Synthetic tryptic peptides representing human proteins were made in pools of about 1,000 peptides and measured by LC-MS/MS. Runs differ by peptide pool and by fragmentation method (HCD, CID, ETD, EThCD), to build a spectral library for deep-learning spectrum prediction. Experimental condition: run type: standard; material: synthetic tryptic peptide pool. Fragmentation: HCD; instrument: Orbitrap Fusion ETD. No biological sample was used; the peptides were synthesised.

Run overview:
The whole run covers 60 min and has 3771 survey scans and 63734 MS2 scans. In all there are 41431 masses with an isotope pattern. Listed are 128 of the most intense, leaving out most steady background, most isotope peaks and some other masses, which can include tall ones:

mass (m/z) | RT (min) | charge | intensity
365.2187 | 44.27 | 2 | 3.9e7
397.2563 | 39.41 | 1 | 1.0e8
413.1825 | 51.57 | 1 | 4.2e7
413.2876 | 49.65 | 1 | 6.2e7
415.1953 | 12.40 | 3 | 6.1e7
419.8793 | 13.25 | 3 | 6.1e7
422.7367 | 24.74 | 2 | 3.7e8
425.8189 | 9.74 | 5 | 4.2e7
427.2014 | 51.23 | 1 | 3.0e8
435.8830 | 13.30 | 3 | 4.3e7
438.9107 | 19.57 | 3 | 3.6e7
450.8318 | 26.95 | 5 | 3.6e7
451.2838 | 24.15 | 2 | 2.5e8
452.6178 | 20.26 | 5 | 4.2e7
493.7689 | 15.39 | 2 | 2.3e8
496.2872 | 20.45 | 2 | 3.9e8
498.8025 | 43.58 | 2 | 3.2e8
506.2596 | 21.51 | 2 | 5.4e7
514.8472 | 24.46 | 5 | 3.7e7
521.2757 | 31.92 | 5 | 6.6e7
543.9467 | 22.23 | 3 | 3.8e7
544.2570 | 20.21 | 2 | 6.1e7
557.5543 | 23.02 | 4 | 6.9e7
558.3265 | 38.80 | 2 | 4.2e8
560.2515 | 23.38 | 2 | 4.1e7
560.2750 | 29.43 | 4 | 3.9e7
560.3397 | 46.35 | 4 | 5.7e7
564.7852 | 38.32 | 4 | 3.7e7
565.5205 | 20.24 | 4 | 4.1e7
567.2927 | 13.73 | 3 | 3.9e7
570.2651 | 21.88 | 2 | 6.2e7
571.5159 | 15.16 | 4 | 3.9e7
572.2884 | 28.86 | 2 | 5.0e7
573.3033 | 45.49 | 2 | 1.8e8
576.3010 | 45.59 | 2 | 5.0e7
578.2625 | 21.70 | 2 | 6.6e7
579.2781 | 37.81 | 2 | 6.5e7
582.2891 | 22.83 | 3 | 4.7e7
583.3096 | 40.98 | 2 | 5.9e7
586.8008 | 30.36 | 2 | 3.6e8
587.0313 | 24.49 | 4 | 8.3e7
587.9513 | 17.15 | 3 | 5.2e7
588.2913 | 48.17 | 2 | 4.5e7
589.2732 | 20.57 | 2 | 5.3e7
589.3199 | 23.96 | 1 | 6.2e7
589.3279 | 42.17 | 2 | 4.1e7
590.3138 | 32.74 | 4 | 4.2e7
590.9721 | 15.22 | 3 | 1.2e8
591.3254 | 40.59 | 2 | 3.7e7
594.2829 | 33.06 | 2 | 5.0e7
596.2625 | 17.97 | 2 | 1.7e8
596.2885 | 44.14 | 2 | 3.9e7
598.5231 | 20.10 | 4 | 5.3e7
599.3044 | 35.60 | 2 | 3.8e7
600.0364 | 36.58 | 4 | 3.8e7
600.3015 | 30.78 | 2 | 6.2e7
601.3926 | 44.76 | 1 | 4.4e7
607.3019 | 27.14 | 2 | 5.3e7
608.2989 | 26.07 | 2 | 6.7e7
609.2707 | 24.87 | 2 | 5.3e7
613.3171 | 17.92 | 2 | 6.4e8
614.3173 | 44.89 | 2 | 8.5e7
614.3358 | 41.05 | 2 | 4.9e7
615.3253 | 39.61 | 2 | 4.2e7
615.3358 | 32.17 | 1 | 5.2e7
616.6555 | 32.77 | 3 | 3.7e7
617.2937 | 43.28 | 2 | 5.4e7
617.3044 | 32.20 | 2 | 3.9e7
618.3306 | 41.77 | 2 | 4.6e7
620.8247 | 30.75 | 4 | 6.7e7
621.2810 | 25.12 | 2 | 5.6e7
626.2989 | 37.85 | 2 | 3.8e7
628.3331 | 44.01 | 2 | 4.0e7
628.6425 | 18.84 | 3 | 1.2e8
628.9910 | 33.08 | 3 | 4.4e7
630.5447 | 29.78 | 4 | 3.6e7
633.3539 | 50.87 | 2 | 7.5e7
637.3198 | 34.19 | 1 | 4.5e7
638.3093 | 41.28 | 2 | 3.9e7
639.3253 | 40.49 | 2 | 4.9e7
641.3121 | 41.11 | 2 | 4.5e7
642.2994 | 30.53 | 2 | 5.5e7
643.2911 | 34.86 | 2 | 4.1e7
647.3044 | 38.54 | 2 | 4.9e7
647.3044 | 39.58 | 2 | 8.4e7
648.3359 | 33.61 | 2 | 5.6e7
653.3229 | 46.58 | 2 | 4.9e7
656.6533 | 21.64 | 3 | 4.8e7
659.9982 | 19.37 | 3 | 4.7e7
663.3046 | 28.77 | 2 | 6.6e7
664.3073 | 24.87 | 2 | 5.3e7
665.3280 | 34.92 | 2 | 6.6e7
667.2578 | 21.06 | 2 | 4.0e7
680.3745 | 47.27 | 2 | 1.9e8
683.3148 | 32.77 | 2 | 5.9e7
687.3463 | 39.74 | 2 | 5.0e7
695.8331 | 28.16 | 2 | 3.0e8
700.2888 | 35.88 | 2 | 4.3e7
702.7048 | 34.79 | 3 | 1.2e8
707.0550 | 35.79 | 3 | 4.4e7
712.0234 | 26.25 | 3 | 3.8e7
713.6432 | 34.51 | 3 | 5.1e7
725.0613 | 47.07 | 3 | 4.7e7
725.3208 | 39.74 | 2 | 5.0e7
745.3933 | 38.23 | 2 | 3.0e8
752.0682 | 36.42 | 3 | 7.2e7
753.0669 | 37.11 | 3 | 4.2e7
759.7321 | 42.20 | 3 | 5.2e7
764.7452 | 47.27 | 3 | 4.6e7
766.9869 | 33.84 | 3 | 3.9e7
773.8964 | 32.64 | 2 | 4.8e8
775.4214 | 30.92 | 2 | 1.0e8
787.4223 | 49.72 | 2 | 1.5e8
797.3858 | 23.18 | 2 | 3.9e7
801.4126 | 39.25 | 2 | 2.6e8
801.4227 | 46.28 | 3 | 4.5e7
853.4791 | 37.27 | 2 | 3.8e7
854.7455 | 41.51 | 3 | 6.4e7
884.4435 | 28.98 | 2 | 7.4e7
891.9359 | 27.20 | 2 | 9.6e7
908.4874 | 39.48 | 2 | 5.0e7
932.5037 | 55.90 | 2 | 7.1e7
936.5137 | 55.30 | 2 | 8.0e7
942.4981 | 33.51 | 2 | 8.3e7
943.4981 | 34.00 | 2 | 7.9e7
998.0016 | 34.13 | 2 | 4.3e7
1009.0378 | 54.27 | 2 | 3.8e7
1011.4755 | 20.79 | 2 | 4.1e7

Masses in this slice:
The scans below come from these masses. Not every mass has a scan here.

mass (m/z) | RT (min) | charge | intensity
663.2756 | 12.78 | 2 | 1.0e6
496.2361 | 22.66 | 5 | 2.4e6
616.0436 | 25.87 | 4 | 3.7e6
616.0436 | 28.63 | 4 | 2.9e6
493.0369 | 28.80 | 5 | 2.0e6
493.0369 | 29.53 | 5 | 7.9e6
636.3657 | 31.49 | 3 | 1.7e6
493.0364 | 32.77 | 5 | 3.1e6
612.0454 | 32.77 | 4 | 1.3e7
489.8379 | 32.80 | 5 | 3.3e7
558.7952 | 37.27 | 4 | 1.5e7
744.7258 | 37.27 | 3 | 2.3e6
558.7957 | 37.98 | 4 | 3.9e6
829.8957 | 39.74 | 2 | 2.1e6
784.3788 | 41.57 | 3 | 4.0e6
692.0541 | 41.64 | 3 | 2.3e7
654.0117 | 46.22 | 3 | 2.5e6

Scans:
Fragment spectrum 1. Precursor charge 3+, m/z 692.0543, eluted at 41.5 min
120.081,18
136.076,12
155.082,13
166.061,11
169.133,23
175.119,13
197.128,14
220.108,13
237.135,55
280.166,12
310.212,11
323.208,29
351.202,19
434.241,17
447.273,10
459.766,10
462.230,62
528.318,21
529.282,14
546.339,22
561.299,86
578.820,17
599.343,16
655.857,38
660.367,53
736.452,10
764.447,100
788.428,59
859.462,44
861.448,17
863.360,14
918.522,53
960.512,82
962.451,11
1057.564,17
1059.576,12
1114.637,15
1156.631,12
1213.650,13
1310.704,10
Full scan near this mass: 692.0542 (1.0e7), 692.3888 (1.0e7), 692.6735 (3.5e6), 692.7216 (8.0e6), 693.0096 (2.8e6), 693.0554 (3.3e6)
Candidate sequences:
#1 HPLVFAPGVPVTAQVVGTER [0.99]
Peak assignments: 561.299 (y5) | 960.512 (y9) | 462.230 (y4) | 788.428 (y7) | 918.522 (b9) | 660.367 (y6) | 859.462 (y8) | 169.133 (internal VP-CO) | 528.318 (internal PLVFA) | 351.202 (internal PGVP) | 120.081 (imm F) | 578.820 (y11^2+) | 599.343 (b12-H2O^2+) | 1114.637 (b11) | 197.128 (internal VP) | 155.082 (internal PG) | 175.119 (y1) | 1156.631 (y11) | 1059.576 (y10) | 310.212 (internal PLV) | 447.273 (b4) | 459.766 (b9^2+)

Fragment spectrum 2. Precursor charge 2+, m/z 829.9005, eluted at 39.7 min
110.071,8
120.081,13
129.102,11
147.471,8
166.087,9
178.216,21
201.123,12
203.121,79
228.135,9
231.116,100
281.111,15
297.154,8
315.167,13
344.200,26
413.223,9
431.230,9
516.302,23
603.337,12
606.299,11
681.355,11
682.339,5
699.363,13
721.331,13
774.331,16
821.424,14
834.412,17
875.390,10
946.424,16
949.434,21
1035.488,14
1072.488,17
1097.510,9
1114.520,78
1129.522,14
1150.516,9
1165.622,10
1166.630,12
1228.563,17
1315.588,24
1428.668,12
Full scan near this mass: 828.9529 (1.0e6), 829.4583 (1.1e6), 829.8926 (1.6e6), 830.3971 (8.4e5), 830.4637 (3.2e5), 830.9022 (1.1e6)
Candidate sequences:
#1 MVISNPAATHQDIDF [0.99]
Peak assignments: 231.116 (b2) | 203.121 (a2) | 1114.520 (y10) | 344.200 (b3) | 1315.588 (y12) | 1228.563 (y11) | 946.424 (y8) | 774.331 (y6) | 281.111 (y2) | 120.081 (imm F) | 315.167 (internal ISN) | 1428.668 (y13) | 201.123 (internal IS) | 606.299 (internal PAATHQ) | 875.390 (y7) | 166.087 (y1) | 413.223 (b4-H2O) | 431.230 (b4) | 1097.510 (y10-NH3) | 297.154 (internal ISN-H2O) | 110.071 (imm H)

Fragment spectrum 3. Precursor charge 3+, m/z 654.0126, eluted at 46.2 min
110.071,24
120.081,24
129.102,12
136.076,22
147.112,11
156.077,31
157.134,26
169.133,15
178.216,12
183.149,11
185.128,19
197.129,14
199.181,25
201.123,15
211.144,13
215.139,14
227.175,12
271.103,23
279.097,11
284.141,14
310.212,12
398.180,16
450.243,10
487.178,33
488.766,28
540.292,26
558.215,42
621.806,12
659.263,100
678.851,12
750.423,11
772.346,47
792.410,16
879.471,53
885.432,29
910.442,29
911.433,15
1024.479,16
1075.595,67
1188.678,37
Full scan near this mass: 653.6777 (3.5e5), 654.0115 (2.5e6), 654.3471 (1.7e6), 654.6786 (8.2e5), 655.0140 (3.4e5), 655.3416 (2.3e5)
Candidate sequences:
#1 ALAFHPIEPVLITASEDH [0.99]
Peak assignments: 659.263 (y6) | 1075.595 (b10) | 879.471 (b8) | 772.346 (y7) | 558.215 (y5) | 1188.678 (b11) | 487.178 (y4) | 156.077 (y1) | 885.432 (y8) | 488.766 (b9^2+) | 540.292 (b5) | 157.134 (a2) | 199.181 (internal LI-CO) | 110.071 (imm H) | 120.081 (imm F) | 271.103 (y2) | 185.128 (b2) | 169.133 (internal PV-CO) | 197.129 (internal PV) | 215.139 (internal IT) | 211.144 (internal PI) | 310.212 (internal PVL) | 227.175 (internal LI) | 750.423 (b7) | 183.149 (internal PI-CO)

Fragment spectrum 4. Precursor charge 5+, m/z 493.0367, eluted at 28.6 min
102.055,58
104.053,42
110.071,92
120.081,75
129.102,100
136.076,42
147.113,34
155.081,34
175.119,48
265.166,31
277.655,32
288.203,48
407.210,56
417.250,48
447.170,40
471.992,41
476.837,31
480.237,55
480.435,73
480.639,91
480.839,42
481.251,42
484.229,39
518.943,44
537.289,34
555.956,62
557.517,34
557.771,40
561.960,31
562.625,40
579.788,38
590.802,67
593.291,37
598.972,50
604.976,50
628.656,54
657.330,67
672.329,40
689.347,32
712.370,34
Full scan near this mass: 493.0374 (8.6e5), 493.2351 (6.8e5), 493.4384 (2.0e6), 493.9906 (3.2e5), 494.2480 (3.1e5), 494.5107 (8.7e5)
Candidate sequences:
#1 M[Oxidation]PAMMAEELKKEQDTSAHLER [0.40]
#2 MPAM[Oxidation]MAEELKKEQDTSAHLER [0.35]
#3 MPAMM[Oxidation]AEELKKEQDTSAHLER [0.20]
Positional isomers that this scan does not fully resolve.
Peak assignments, taking the likeliest candidate: 110.071 (imm H) | 480.639 (prec-CH4SO^5+ 2nd isotope) | 480.435 (prec-CH4SO^5+ isotope) | 657.330 (y11^2+) | 102.055 (imm E) | 407.210 (y7^2+) | 480.237 (prec-CH4SO^5+) | 628.656 (y16^3+) | 604.976 (y15^3+) | 175.119 (y1) | 417.250 (y3) | 518.943 (y13^3+) | 481.251 (y12^3+) | 104.053 (imm M) | 480.839 (prec-CH4SO^5+ 3rd isotope) | 672.329 (y17^3+) | 447.170 (b4) | 593.291 (y10^2+) | 712.370 (y6) | 537.289 (y4-NH3) | 277.655 (y4^2+) | 561.960 (y14^3+)

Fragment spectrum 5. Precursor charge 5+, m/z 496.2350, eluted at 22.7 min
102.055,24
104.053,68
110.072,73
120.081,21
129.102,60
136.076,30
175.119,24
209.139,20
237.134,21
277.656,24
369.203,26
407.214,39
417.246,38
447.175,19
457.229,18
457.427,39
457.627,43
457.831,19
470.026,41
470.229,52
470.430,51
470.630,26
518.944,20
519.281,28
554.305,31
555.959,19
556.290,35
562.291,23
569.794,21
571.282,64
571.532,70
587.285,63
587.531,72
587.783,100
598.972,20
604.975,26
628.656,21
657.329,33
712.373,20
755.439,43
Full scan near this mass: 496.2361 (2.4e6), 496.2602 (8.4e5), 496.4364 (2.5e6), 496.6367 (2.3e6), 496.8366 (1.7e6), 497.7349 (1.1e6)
Candidate sequences:
#1 MPAM[Oxidation]M[Oxidation]AEELKKEQDTSAHLER [0.40]
#2 M[Oxidation]PAMM[Oxidation]AEELKKEQDTSAHLER [0.40]
#3 M[Oxidation]PAM[Oxidation]MAEELKKEQDTSAHLER [0.15]
Positional isomers that this scan does not fully resolve.
Peak assignments, taking the likeliest candidate: 110.072 (imm H) | 104.053 (imm M) | 470.229 (y20^5+ isotope) | 470.430 (y20^5+ 2nd isotope) | 470.026 (y20^5+) | 407.214 (y7^2+) | 417.246 (y3) | 657.329 (y11^2+) | 554.305 (y4) | 519.281 (y13^3+ isotope) | 604.975 (y15^3+) | 470.630 (y20^5+ 3rd isotope) | 102.055 (imm E) | 175.119 (y1) | 277.656 (y4^2+) | 628.656 (y16^3+) | 712.373 (y6) | 518.944 (y13^3+) | 447.175 (b4)

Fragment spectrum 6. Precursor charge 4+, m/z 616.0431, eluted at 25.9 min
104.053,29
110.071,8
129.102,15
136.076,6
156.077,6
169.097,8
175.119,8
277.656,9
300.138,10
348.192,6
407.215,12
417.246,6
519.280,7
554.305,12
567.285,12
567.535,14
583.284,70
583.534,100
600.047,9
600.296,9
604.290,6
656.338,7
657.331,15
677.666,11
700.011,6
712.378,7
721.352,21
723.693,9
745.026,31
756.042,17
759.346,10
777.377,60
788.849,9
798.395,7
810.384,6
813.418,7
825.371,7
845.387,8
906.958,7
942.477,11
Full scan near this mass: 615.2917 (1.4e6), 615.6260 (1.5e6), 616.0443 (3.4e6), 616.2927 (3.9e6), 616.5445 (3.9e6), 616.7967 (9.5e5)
Candidate sequences:
#1 MPAMM[Oxidation]AEELKKEQDTSAHLER [0.45]
#2 MPAM[Oxidation]MAEELKKEQDTSAHLER [0.35]
#3 M[Oxidation]PAMMAEELKKEQDTSAHLER [0.15]
Positional isomers that this scan does not fully resolve.
Peak assignments, taking the likeliest candidate: 583.534 (y20^4+ isotope) | 583.284 (y20^4+) | 777.377 (y20^3+) | 745.026 (y19^3+) | 104.053 (imm M) | 657.331 (y11^2+) | 554.305 (y4) | 407.215 (y7^2+) | 942.477 (y16^2+) | 677.666 (y17^3+) | 300.138 (b3) | 277.656 (y4^2+) | 600.047 (prec-CH4SO^4+) | 600.296 (prec-CH4SO^4+ isotope) | 169.097 (internal PA) | 110.071 (imm H) | 175.119 (y1) | 712.378 (y6) | 906.958 (y15^2+) | 813.418 (y7) | 417.246 (y3)

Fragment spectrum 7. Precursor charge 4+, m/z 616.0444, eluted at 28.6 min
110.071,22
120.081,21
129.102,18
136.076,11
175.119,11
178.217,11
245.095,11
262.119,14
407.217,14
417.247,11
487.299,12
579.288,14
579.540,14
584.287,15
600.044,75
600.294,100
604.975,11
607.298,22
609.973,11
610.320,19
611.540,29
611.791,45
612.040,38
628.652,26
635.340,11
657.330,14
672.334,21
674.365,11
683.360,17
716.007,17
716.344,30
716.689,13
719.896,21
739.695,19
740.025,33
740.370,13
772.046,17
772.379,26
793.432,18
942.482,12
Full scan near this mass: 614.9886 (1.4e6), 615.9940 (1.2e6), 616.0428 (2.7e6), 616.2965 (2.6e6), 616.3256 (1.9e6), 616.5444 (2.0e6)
Candidate sequences:
#1 M[Oxidation]PAMMAEELKKEQDTSAHLER [0.60]
#2 MPAMM[Oxidation]AEELKKEQDTSAHLER [0.20]
#3 MPAM[Oxidation]MAEELKKEQDTSAHLER [0.15]
Positional isomers that this scan does not fully resolve.
Peak assignments, taking the likeliest candidate: 600.294 (prec-CH4SO^4+ isotope) | 600.044 (prec-CH4SO^4+) | 611.791 (prec-NH3^4+) | 612.040 (prec-NH3^4+ isotope) | 740.025 (y19^3+ isotope) | 716.344 (y18^3+ isotope) | 611.540 (prec-H2O^4+) | 628.652 (y16^3+) | 772.379 (y20^3+ isotope) | 110.071 (imm H) | 672.334 (y17^3+) | 739.695 (y19^3+) | 716.007 (y18^3+) | 772.046 (y20^3+) | 579.288 (y20^4+) | 407.217 (y7^2+) | 657.330 (y11^2+) | 579.540 (y20^4+ isotope) | 740.370 (y19^3+ 2nd isotope) | 716.689 (y18^3+ 2nd isotope) | 942.482 (y16^2+) | 175.119 (y1) | 604.975 (y15^3+) | 245.095 (b2) | 417.247 (y3)

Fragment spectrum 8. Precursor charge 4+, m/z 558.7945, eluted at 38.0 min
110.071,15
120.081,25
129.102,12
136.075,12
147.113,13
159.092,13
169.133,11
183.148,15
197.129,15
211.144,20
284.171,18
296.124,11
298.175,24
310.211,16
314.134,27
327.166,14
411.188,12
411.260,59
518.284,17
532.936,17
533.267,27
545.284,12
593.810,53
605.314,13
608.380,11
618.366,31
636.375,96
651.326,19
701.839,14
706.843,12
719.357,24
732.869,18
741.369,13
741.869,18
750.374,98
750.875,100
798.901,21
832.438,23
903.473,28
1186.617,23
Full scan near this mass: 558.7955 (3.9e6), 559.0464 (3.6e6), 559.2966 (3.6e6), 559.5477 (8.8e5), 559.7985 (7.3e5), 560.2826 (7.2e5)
Candidate sequences:
#1 PVLPAGPPTTDPWALNSPHHK [0.98]
Peak assignments: 593.810 (y10^2+) | 903.473 (y8) | 314.134 (internal TDP) | 719.357 (y6) | 1186.617 (y10) | 832.438 (y7) | 651.326 (y11^2+) | 284.171 (y2) | 518.284 (y4) | 310.211 (b3) | 197.129 (b2) | 110.071 (imm H) | 701.839 (y12^2+) | 147.113 (y1) | 605.314 (y5) | 159.092 (imm W) | 129.102 (y1-H2O) | 545.284 (y9^2+) | 169.133 (a2) | 296.124 (internal TDP-H2O)

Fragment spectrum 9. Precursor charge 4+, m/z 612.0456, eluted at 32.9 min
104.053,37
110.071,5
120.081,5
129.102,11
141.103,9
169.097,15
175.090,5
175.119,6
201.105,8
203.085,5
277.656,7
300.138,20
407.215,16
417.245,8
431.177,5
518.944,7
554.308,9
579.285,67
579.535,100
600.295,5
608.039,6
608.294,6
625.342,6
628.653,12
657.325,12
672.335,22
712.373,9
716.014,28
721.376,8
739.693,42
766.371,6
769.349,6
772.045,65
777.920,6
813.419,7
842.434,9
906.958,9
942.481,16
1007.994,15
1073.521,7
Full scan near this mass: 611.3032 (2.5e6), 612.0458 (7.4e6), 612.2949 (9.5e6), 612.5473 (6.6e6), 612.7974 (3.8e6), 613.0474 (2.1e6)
Candidate sequences:
#1 MPAMMAEELKKEQDTSAHLER [0.99]
Peak assignments: 579.535 (y20^4+ isotope) | 579.285 (y20^4+) | 772.045 (y20^3+) | 739.693 (y19^3+) | 104.053 (imm M) | 716.014 (y18^3+) | 672.335 (y17^3+) | 300.138 (b3) | 407.215 (y7^2+) | 942.481 (y16^2+) | 1007.994 (y17^2+) | 169.097 (internal PA) | 628.653 (y16^3+) | 657.325 (y11^2+) | 906.958 (y15^2+) | 141.103 (internal PA-CO) | 842.434 (y14^2+) | 554.308 (y4) | 712.373 (y6) | 721.376 (y12^2+) | 417.245 (y3) | 201.105 (a2) | 1073.521 (y18^2+) | 813.419 (y7) | 277.656 (y4^2+) | 518.944 (y13^3+) | 625.342 (y5) | 777.920 (y13^2+) | 175.119 (y1) | 431.177 (b4) | 110.071 (imm H) | 203.085 (internal AM) | 175.090 (internal AM-CO)

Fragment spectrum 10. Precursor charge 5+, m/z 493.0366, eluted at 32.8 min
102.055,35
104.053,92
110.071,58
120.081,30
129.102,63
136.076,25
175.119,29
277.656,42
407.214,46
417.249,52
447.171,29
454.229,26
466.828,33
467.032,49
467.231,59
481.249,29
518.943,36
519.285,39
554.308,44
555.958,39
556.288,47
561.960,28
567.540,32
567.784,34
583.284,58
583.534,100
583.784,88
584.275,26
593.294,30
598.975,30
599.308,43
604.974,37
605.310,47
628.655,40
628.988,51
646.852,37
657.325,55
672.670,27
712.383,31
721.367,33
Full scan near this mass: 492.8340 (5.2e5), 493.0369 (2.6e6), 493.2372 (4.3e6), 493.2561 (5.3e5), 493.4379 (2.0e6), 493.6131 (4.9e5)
Candidate sequences:
#1 M[Oxidation]PAMMAEELKKEQDTSAHLER [0.50]
#2 MPAM[Oxidation]MAEELKKEQDTSAHLER [0.35]
#3 MPAMM[Oxidation]AEELKKEQDTSAHLER [0.10]
Positional isomers that this scan does not fully resolve.
Peak assignments, taking the likeliest candidate: 104.053 (imm M) | 110.071 (imm H) | 657.325 (y11^2+) | 417.249 (y3) | 628.988 (y16^3+ isotope) | 605.310 (y15^3+ isotope) | 407.214 (y7^2+) | 554.308 (y4) | 277.656 (y4^2+) | 628.655 (y16^3+) | 519.285 (y13^3+ isotope) | 604.974 (y15^3+) | 518.943 (y13^3+) | 102.055 (imm E) | 721.367 (y12^2+) | 712.383 (y6) | 593.294 (y10^2+) | 447.171 (b4) | 175.119 (y1) | 481.249 (y12^3+) | 561.960 (y14^3+) | 584.275 (y10-H2O^2+)

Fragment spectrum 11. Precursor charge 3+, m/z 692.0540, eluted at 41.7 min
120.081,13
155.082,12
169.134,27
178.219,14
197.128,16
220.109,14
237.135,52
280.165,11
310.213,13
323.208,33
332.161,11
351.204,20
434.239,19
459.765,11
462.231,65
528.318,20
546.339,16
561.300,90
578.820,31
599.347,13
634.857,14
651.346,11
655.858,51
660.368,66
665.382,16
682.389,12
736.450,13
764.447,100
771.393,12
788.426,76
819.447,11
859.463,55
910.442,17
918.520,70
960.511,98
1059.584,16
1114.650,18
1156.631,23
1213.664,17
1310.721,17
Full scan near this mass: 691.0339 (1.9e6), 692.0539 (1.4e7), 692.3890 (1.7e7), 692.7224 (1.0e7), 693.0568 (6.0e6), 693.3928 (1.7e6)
Same precursor as scan 1 and at about the same time. The peaks in common include that scan's y5, y6, y7, y8, y9, y10, y11 and y11^2+.
Candidate sequences:
#1 HPLVFAPGVPVTAQVVGTER [0.99]
Peak assignments: 960.511 (y9) | 561.300 (y5) | 788.426 (y7) | 918.520 (b9) | 660.368 (y6) | 462.231 (y4) | 859.463 (y8) | 578.820 (y11^2+) | 169.134 (internal VP-CO) | 1156.631 (y11) | 351.204 (internal PGVP) | 528.318 (internal PLVFA) | 1114.650 (b11) | 665.382 (b6) | 197.128 (internal VP) | 1059.584 (y10) | 634.857 (b13-H2O^2+) | 120.081 (imm F) | 599.347 (b12-H2O^2+) | 310.213 (internal PLV) | 771.393 (y7-NH3) | 155.082 (internal PG) | 819.447 (b8) | 459.765 (b9^2+)

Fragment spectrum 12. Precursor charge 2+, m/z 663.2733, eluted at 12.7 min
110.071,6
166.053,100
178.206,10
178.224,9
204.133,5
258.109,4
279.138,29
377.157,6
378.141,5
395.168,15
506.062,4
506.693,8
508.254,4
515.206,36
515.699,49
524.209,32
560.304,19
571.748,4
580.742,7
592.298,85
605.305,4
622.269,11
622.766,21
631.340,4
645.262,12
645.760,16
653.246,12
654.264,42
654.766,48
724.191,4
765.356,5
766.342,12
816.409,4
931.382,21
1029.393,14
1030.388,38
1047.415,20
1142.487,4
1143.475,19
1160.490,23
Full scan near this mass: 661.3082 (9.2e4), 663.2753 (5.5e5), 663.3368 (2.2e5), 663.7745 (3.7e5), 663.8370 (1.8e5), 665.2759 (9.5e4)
Candidate sequences:
#1 QEHPHTDSDLM[Oxidation] [0.75]
Peak assignments: 166.053 (y1) | 515.699 (b9-NH3^2+) | 654.766 (prec-NH3^2+) | 654.264 (prec-H2O^2+) | 1030.388 (b9-NH3) | 515.206 (b9-H2O^2+) | 524.209 (b9^2+) | 279.138 (y2) | 1160.490 (b10) | 931.382 (y8) | 1047.415 (b9) | 1143.475 (b10-NH3) | 395.168 (b3) | 1029.393 (b9-H2O) | 653.246 (internal PHTDSD) | 377.157 (b3-H2O) | 110.071 (imm H) | 378.141 (b3-NH3) | 1142.487 (b10-H2O) | 258.109 (b2) | 571.748 (b10-H2O^2+)

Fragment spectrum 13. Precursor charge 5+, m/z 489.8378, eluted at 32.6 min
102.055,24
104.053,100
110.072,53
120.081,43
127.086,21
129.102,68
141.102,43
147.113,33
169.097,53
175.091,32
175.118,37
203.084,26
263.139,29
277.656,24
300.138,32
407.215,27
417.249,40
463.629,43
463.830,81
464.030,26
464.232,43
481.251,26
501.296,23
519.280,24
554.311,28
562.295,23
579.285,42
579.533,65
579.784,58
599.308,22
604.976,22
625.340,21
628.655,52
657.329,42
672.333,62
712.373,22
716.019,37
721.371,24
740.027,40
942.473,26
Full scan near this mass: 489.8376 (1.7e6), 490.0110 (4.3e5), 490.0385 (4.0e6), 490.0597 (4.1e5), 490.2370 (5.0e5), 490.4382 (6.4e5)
The same neutral mass as scan 9, at another charge and at about the same time. Recurring here: that scan's y6, y7^2+, y11^2+, y12^2+, y16^2+, y16^3+, y17^3+ and y18^3+.
Candidate sequences:
#1 MPAMMAEELKKEQDTSAHLER [0.99]
Peak assignments: 104.053 (imm M) | 463.830 (y20^5+ isotope) | 672.333 (y17^3+) | 110.072 (imm H) | 169.097 (internal PA) | 628.655 (y16^3+) | 141.102 (internal PA-CO) | 463.629 (y20^5+) | 464.232 (y20^5+ 3rd isotope) | 657.329 (y11^2+) | 417.249 (y3) | 175.118 (y1) | 716.019 (y18^3+) | 300.138 (b3) | 175.091 (internal AM-CO) | 554.311 (y4) | 407.215 (y7^2+) | 464.030 (y20^5+ 2nd isotope) | 203.084 (internal AM) | 942.473 (y16^2+) | 481.251 (y12^3+) | 277.656 (y4^2+) | 721.371 (y12^2+) | 102.055 (imm E) | 712.373 (y6) | 604.976 (y15^3+) | 625.340 (y5)

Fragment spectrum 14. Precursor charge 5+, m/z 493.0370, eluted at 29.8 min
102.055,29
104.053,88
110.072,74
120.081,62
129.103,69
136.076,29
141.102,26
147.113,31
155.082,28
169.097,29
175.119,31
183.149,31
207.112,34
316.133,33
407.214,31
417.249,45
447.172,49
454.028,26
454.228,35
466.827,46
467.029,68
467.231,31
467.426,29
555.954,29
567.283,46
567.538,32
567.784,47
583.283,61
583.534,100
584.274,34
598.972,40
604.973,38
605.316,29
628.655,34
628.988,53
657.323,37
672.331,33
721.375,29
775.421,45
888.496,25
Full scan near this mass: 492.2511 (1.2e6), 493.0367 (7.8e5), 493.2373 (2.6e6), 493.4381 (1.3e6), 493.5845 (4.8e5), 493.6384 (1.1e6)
Compared with scan 9, the neutral mass is about 16.00 Da heavier. The peaks in common include scan 9's y1, y3, y7^2+, y11^2+, y12^2+, y16^3+ and y17^3+. Shifted by that mass: that scan's b3 to 316.133, b4 to 447.172.
Candidate sequences:
#1 M[Oxidation]PAMMAEELKKEQDTSAHLER [0.60]
#2 MPAM[Oxidation]MAEELKKEQDTSAHLER [0.20]
#3 MPAMM[Oxidation]AEELKKEQDTSAHLER [0.10]
Positional isomers that this scan does not fully resolve.
Peak assignments, taking the likeliest candidate: 104.053 (imm M) | 110.072 (imm H) | 628.988 (y16^3+ isotope) | 447.172 (b4) | 417.249 (y3) | 604.973 (y15^3+) | 657.323 (y11^2+) | 584.274 (y10-H2O^2+) | 628.655 (y16^3+) | 316.133 (b3) | 672.331 (y17^3+) | 407.214 (y7^2+) | 175.119 (y1) | 721.375 (y12^2+) | 102.055 (imm E) | 605.316 (y15^3+ isotope)

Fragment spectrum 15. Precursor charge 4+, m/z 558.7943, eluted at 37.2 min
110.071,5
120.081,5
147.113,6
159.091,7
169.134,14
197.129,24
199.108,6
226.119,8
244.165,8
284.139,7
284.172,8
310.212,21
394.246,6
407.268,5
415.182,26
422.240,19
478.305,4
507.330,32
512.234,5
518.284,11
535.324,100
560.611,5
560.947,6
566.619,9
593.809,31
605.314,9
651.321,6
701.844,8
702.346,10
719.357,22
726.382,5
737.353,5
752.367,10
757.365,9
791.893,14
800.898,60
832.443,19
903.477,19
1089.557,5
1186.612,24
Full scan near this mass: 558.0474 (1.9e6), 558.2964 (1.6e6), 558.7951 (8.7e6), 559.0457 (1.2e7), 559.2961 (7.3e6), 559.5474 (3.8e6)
The same precursor as scan 8. Recurring here: scan 8's y5, y6, y7, y8, y10, y10^2+, y11^2+ and y12^2+.
Candidate sequences:
#1 PVLPAGPPTTDPWALNSPHHK [0.99]
Peak assignments: 535.324 (b6) | 800.898 (y14^2+) | 507.330 (a6) | 593.809 (y10^2+) | 415.182 (internal PTTD) | 1186.612 (y10) | 197.129 (b2) | 719.357 (y6) | 310.212 (b3) | 832.443 (y7) | 903.477 (y8) | 791.893 (y14-H2O^2+) | 169.134 (a2) | 518.284 (y4) | 752.367 (y13^2+) | 702.346 (y12^2+ isotope) | 566.619 (y15^3+) | 605.314 (y5) | 284.172 (y2) | 701.844 (y12^2+) | 226.119 (internal PAG) | 159.091 (imm W) | 284.139 (internal PW) | 147.113 (y1) | 199.108 (internal PT) | 651.321 (y11^2+) | 512.234 (internal PPTTD) | 110.071 (imm H) | 1089.557 (y9) | 407.268 (b4) | 478.305 (b5)

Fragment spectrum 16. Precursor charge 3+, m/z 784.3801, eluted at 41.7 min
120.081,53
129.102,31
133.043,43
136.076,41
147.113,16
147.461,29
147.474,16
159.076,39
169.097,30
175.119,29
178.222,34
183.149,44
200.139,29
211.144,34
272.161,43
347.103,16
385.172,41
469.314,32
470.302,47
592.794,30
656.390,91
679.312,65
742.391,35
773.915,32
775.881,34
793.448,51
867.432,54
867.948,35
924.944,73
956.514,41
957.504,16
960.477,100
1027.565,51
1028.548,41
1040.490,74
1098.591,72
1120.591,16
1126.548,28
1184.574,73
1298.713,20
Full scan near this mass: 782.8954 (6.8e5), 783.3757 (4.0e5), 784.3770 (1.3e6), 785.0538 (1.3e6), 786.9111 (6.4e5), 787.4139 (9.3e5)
Candidate sequences:
#1 SALC[Carbamidomethyl]ADSYNASLAAYHPWVVR [0.99]
Peak assignments: 960.477 (y17^2+) | 656.390 (y5) | 1040.490 (y18^2+) | 924.944 (y16^2+) | 1098.591 (y9) | 867.432 (y15^2+) | 793.448 (y6) | 1027.565 (y8) | 272.161 (b3) | 133.043 (imm C(cam)) | 956.514 (y7) | 136.076 (imm Y) | 159.076 (b2) | 742.391 (y13^2+) | 175.119 (y1) | 1298.713 (y11) | 957.504 (y7 isotope) | 347.103 (internal C[Carbamidomethyl]AD)

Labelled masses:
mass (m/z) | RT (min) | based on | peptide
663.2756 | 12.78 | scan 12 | QEHPHTDSDLM[Oxidation] (uncertain)
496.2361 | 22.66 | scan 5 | MPAM[Oxidation]M[Oxidation]AEELKKEQDTSAHLER (site uncertain)
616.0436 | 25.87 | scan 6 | MPAMM[Oxidation]AEELKKEQDTSAHLER (site uncertain)
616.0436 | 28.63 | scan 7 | M[Oxidation]PAMMAEELKKEQDTSAHLER (site uncertain)
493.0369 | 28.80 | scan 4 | M[Oxidation]PAMMAEELKKEQDTSAHLER (site uncertain)
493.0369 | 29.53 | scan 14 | M[Oxidation]PAMMAEELKKEQDTSAHLER (site uncertain)
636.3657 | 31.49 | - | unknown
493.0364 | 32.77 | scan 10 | M[Oxidation]PAMMAEELKKEQDTSAHLER (site uncertain)
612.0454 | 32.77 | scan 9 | MPAMMAEELKKEQDTSAHLER
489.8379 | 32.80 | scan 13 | MPAMMAEELKKEQDTSAHLER
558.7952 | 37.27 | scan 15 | PVLPAGPPTTDPWALNSPHHK
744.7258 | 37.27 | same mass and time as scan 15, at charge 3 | PVLPAGPPTTDPWALNSPHHK
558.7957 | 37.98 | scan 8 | PVLPAGPPTTDPWALNSPHHK
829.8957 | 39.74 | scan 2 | MVISNPAATHQDIDF
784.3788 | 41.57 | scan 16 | SALC[Carbamidomethyl]ADSYNASLAAYHPWVVR
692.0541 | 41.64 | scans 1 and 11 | HPLVFAPGVPVTAQVVGTER
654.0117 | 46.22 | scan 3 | ALAFHPIEPVLITASEDH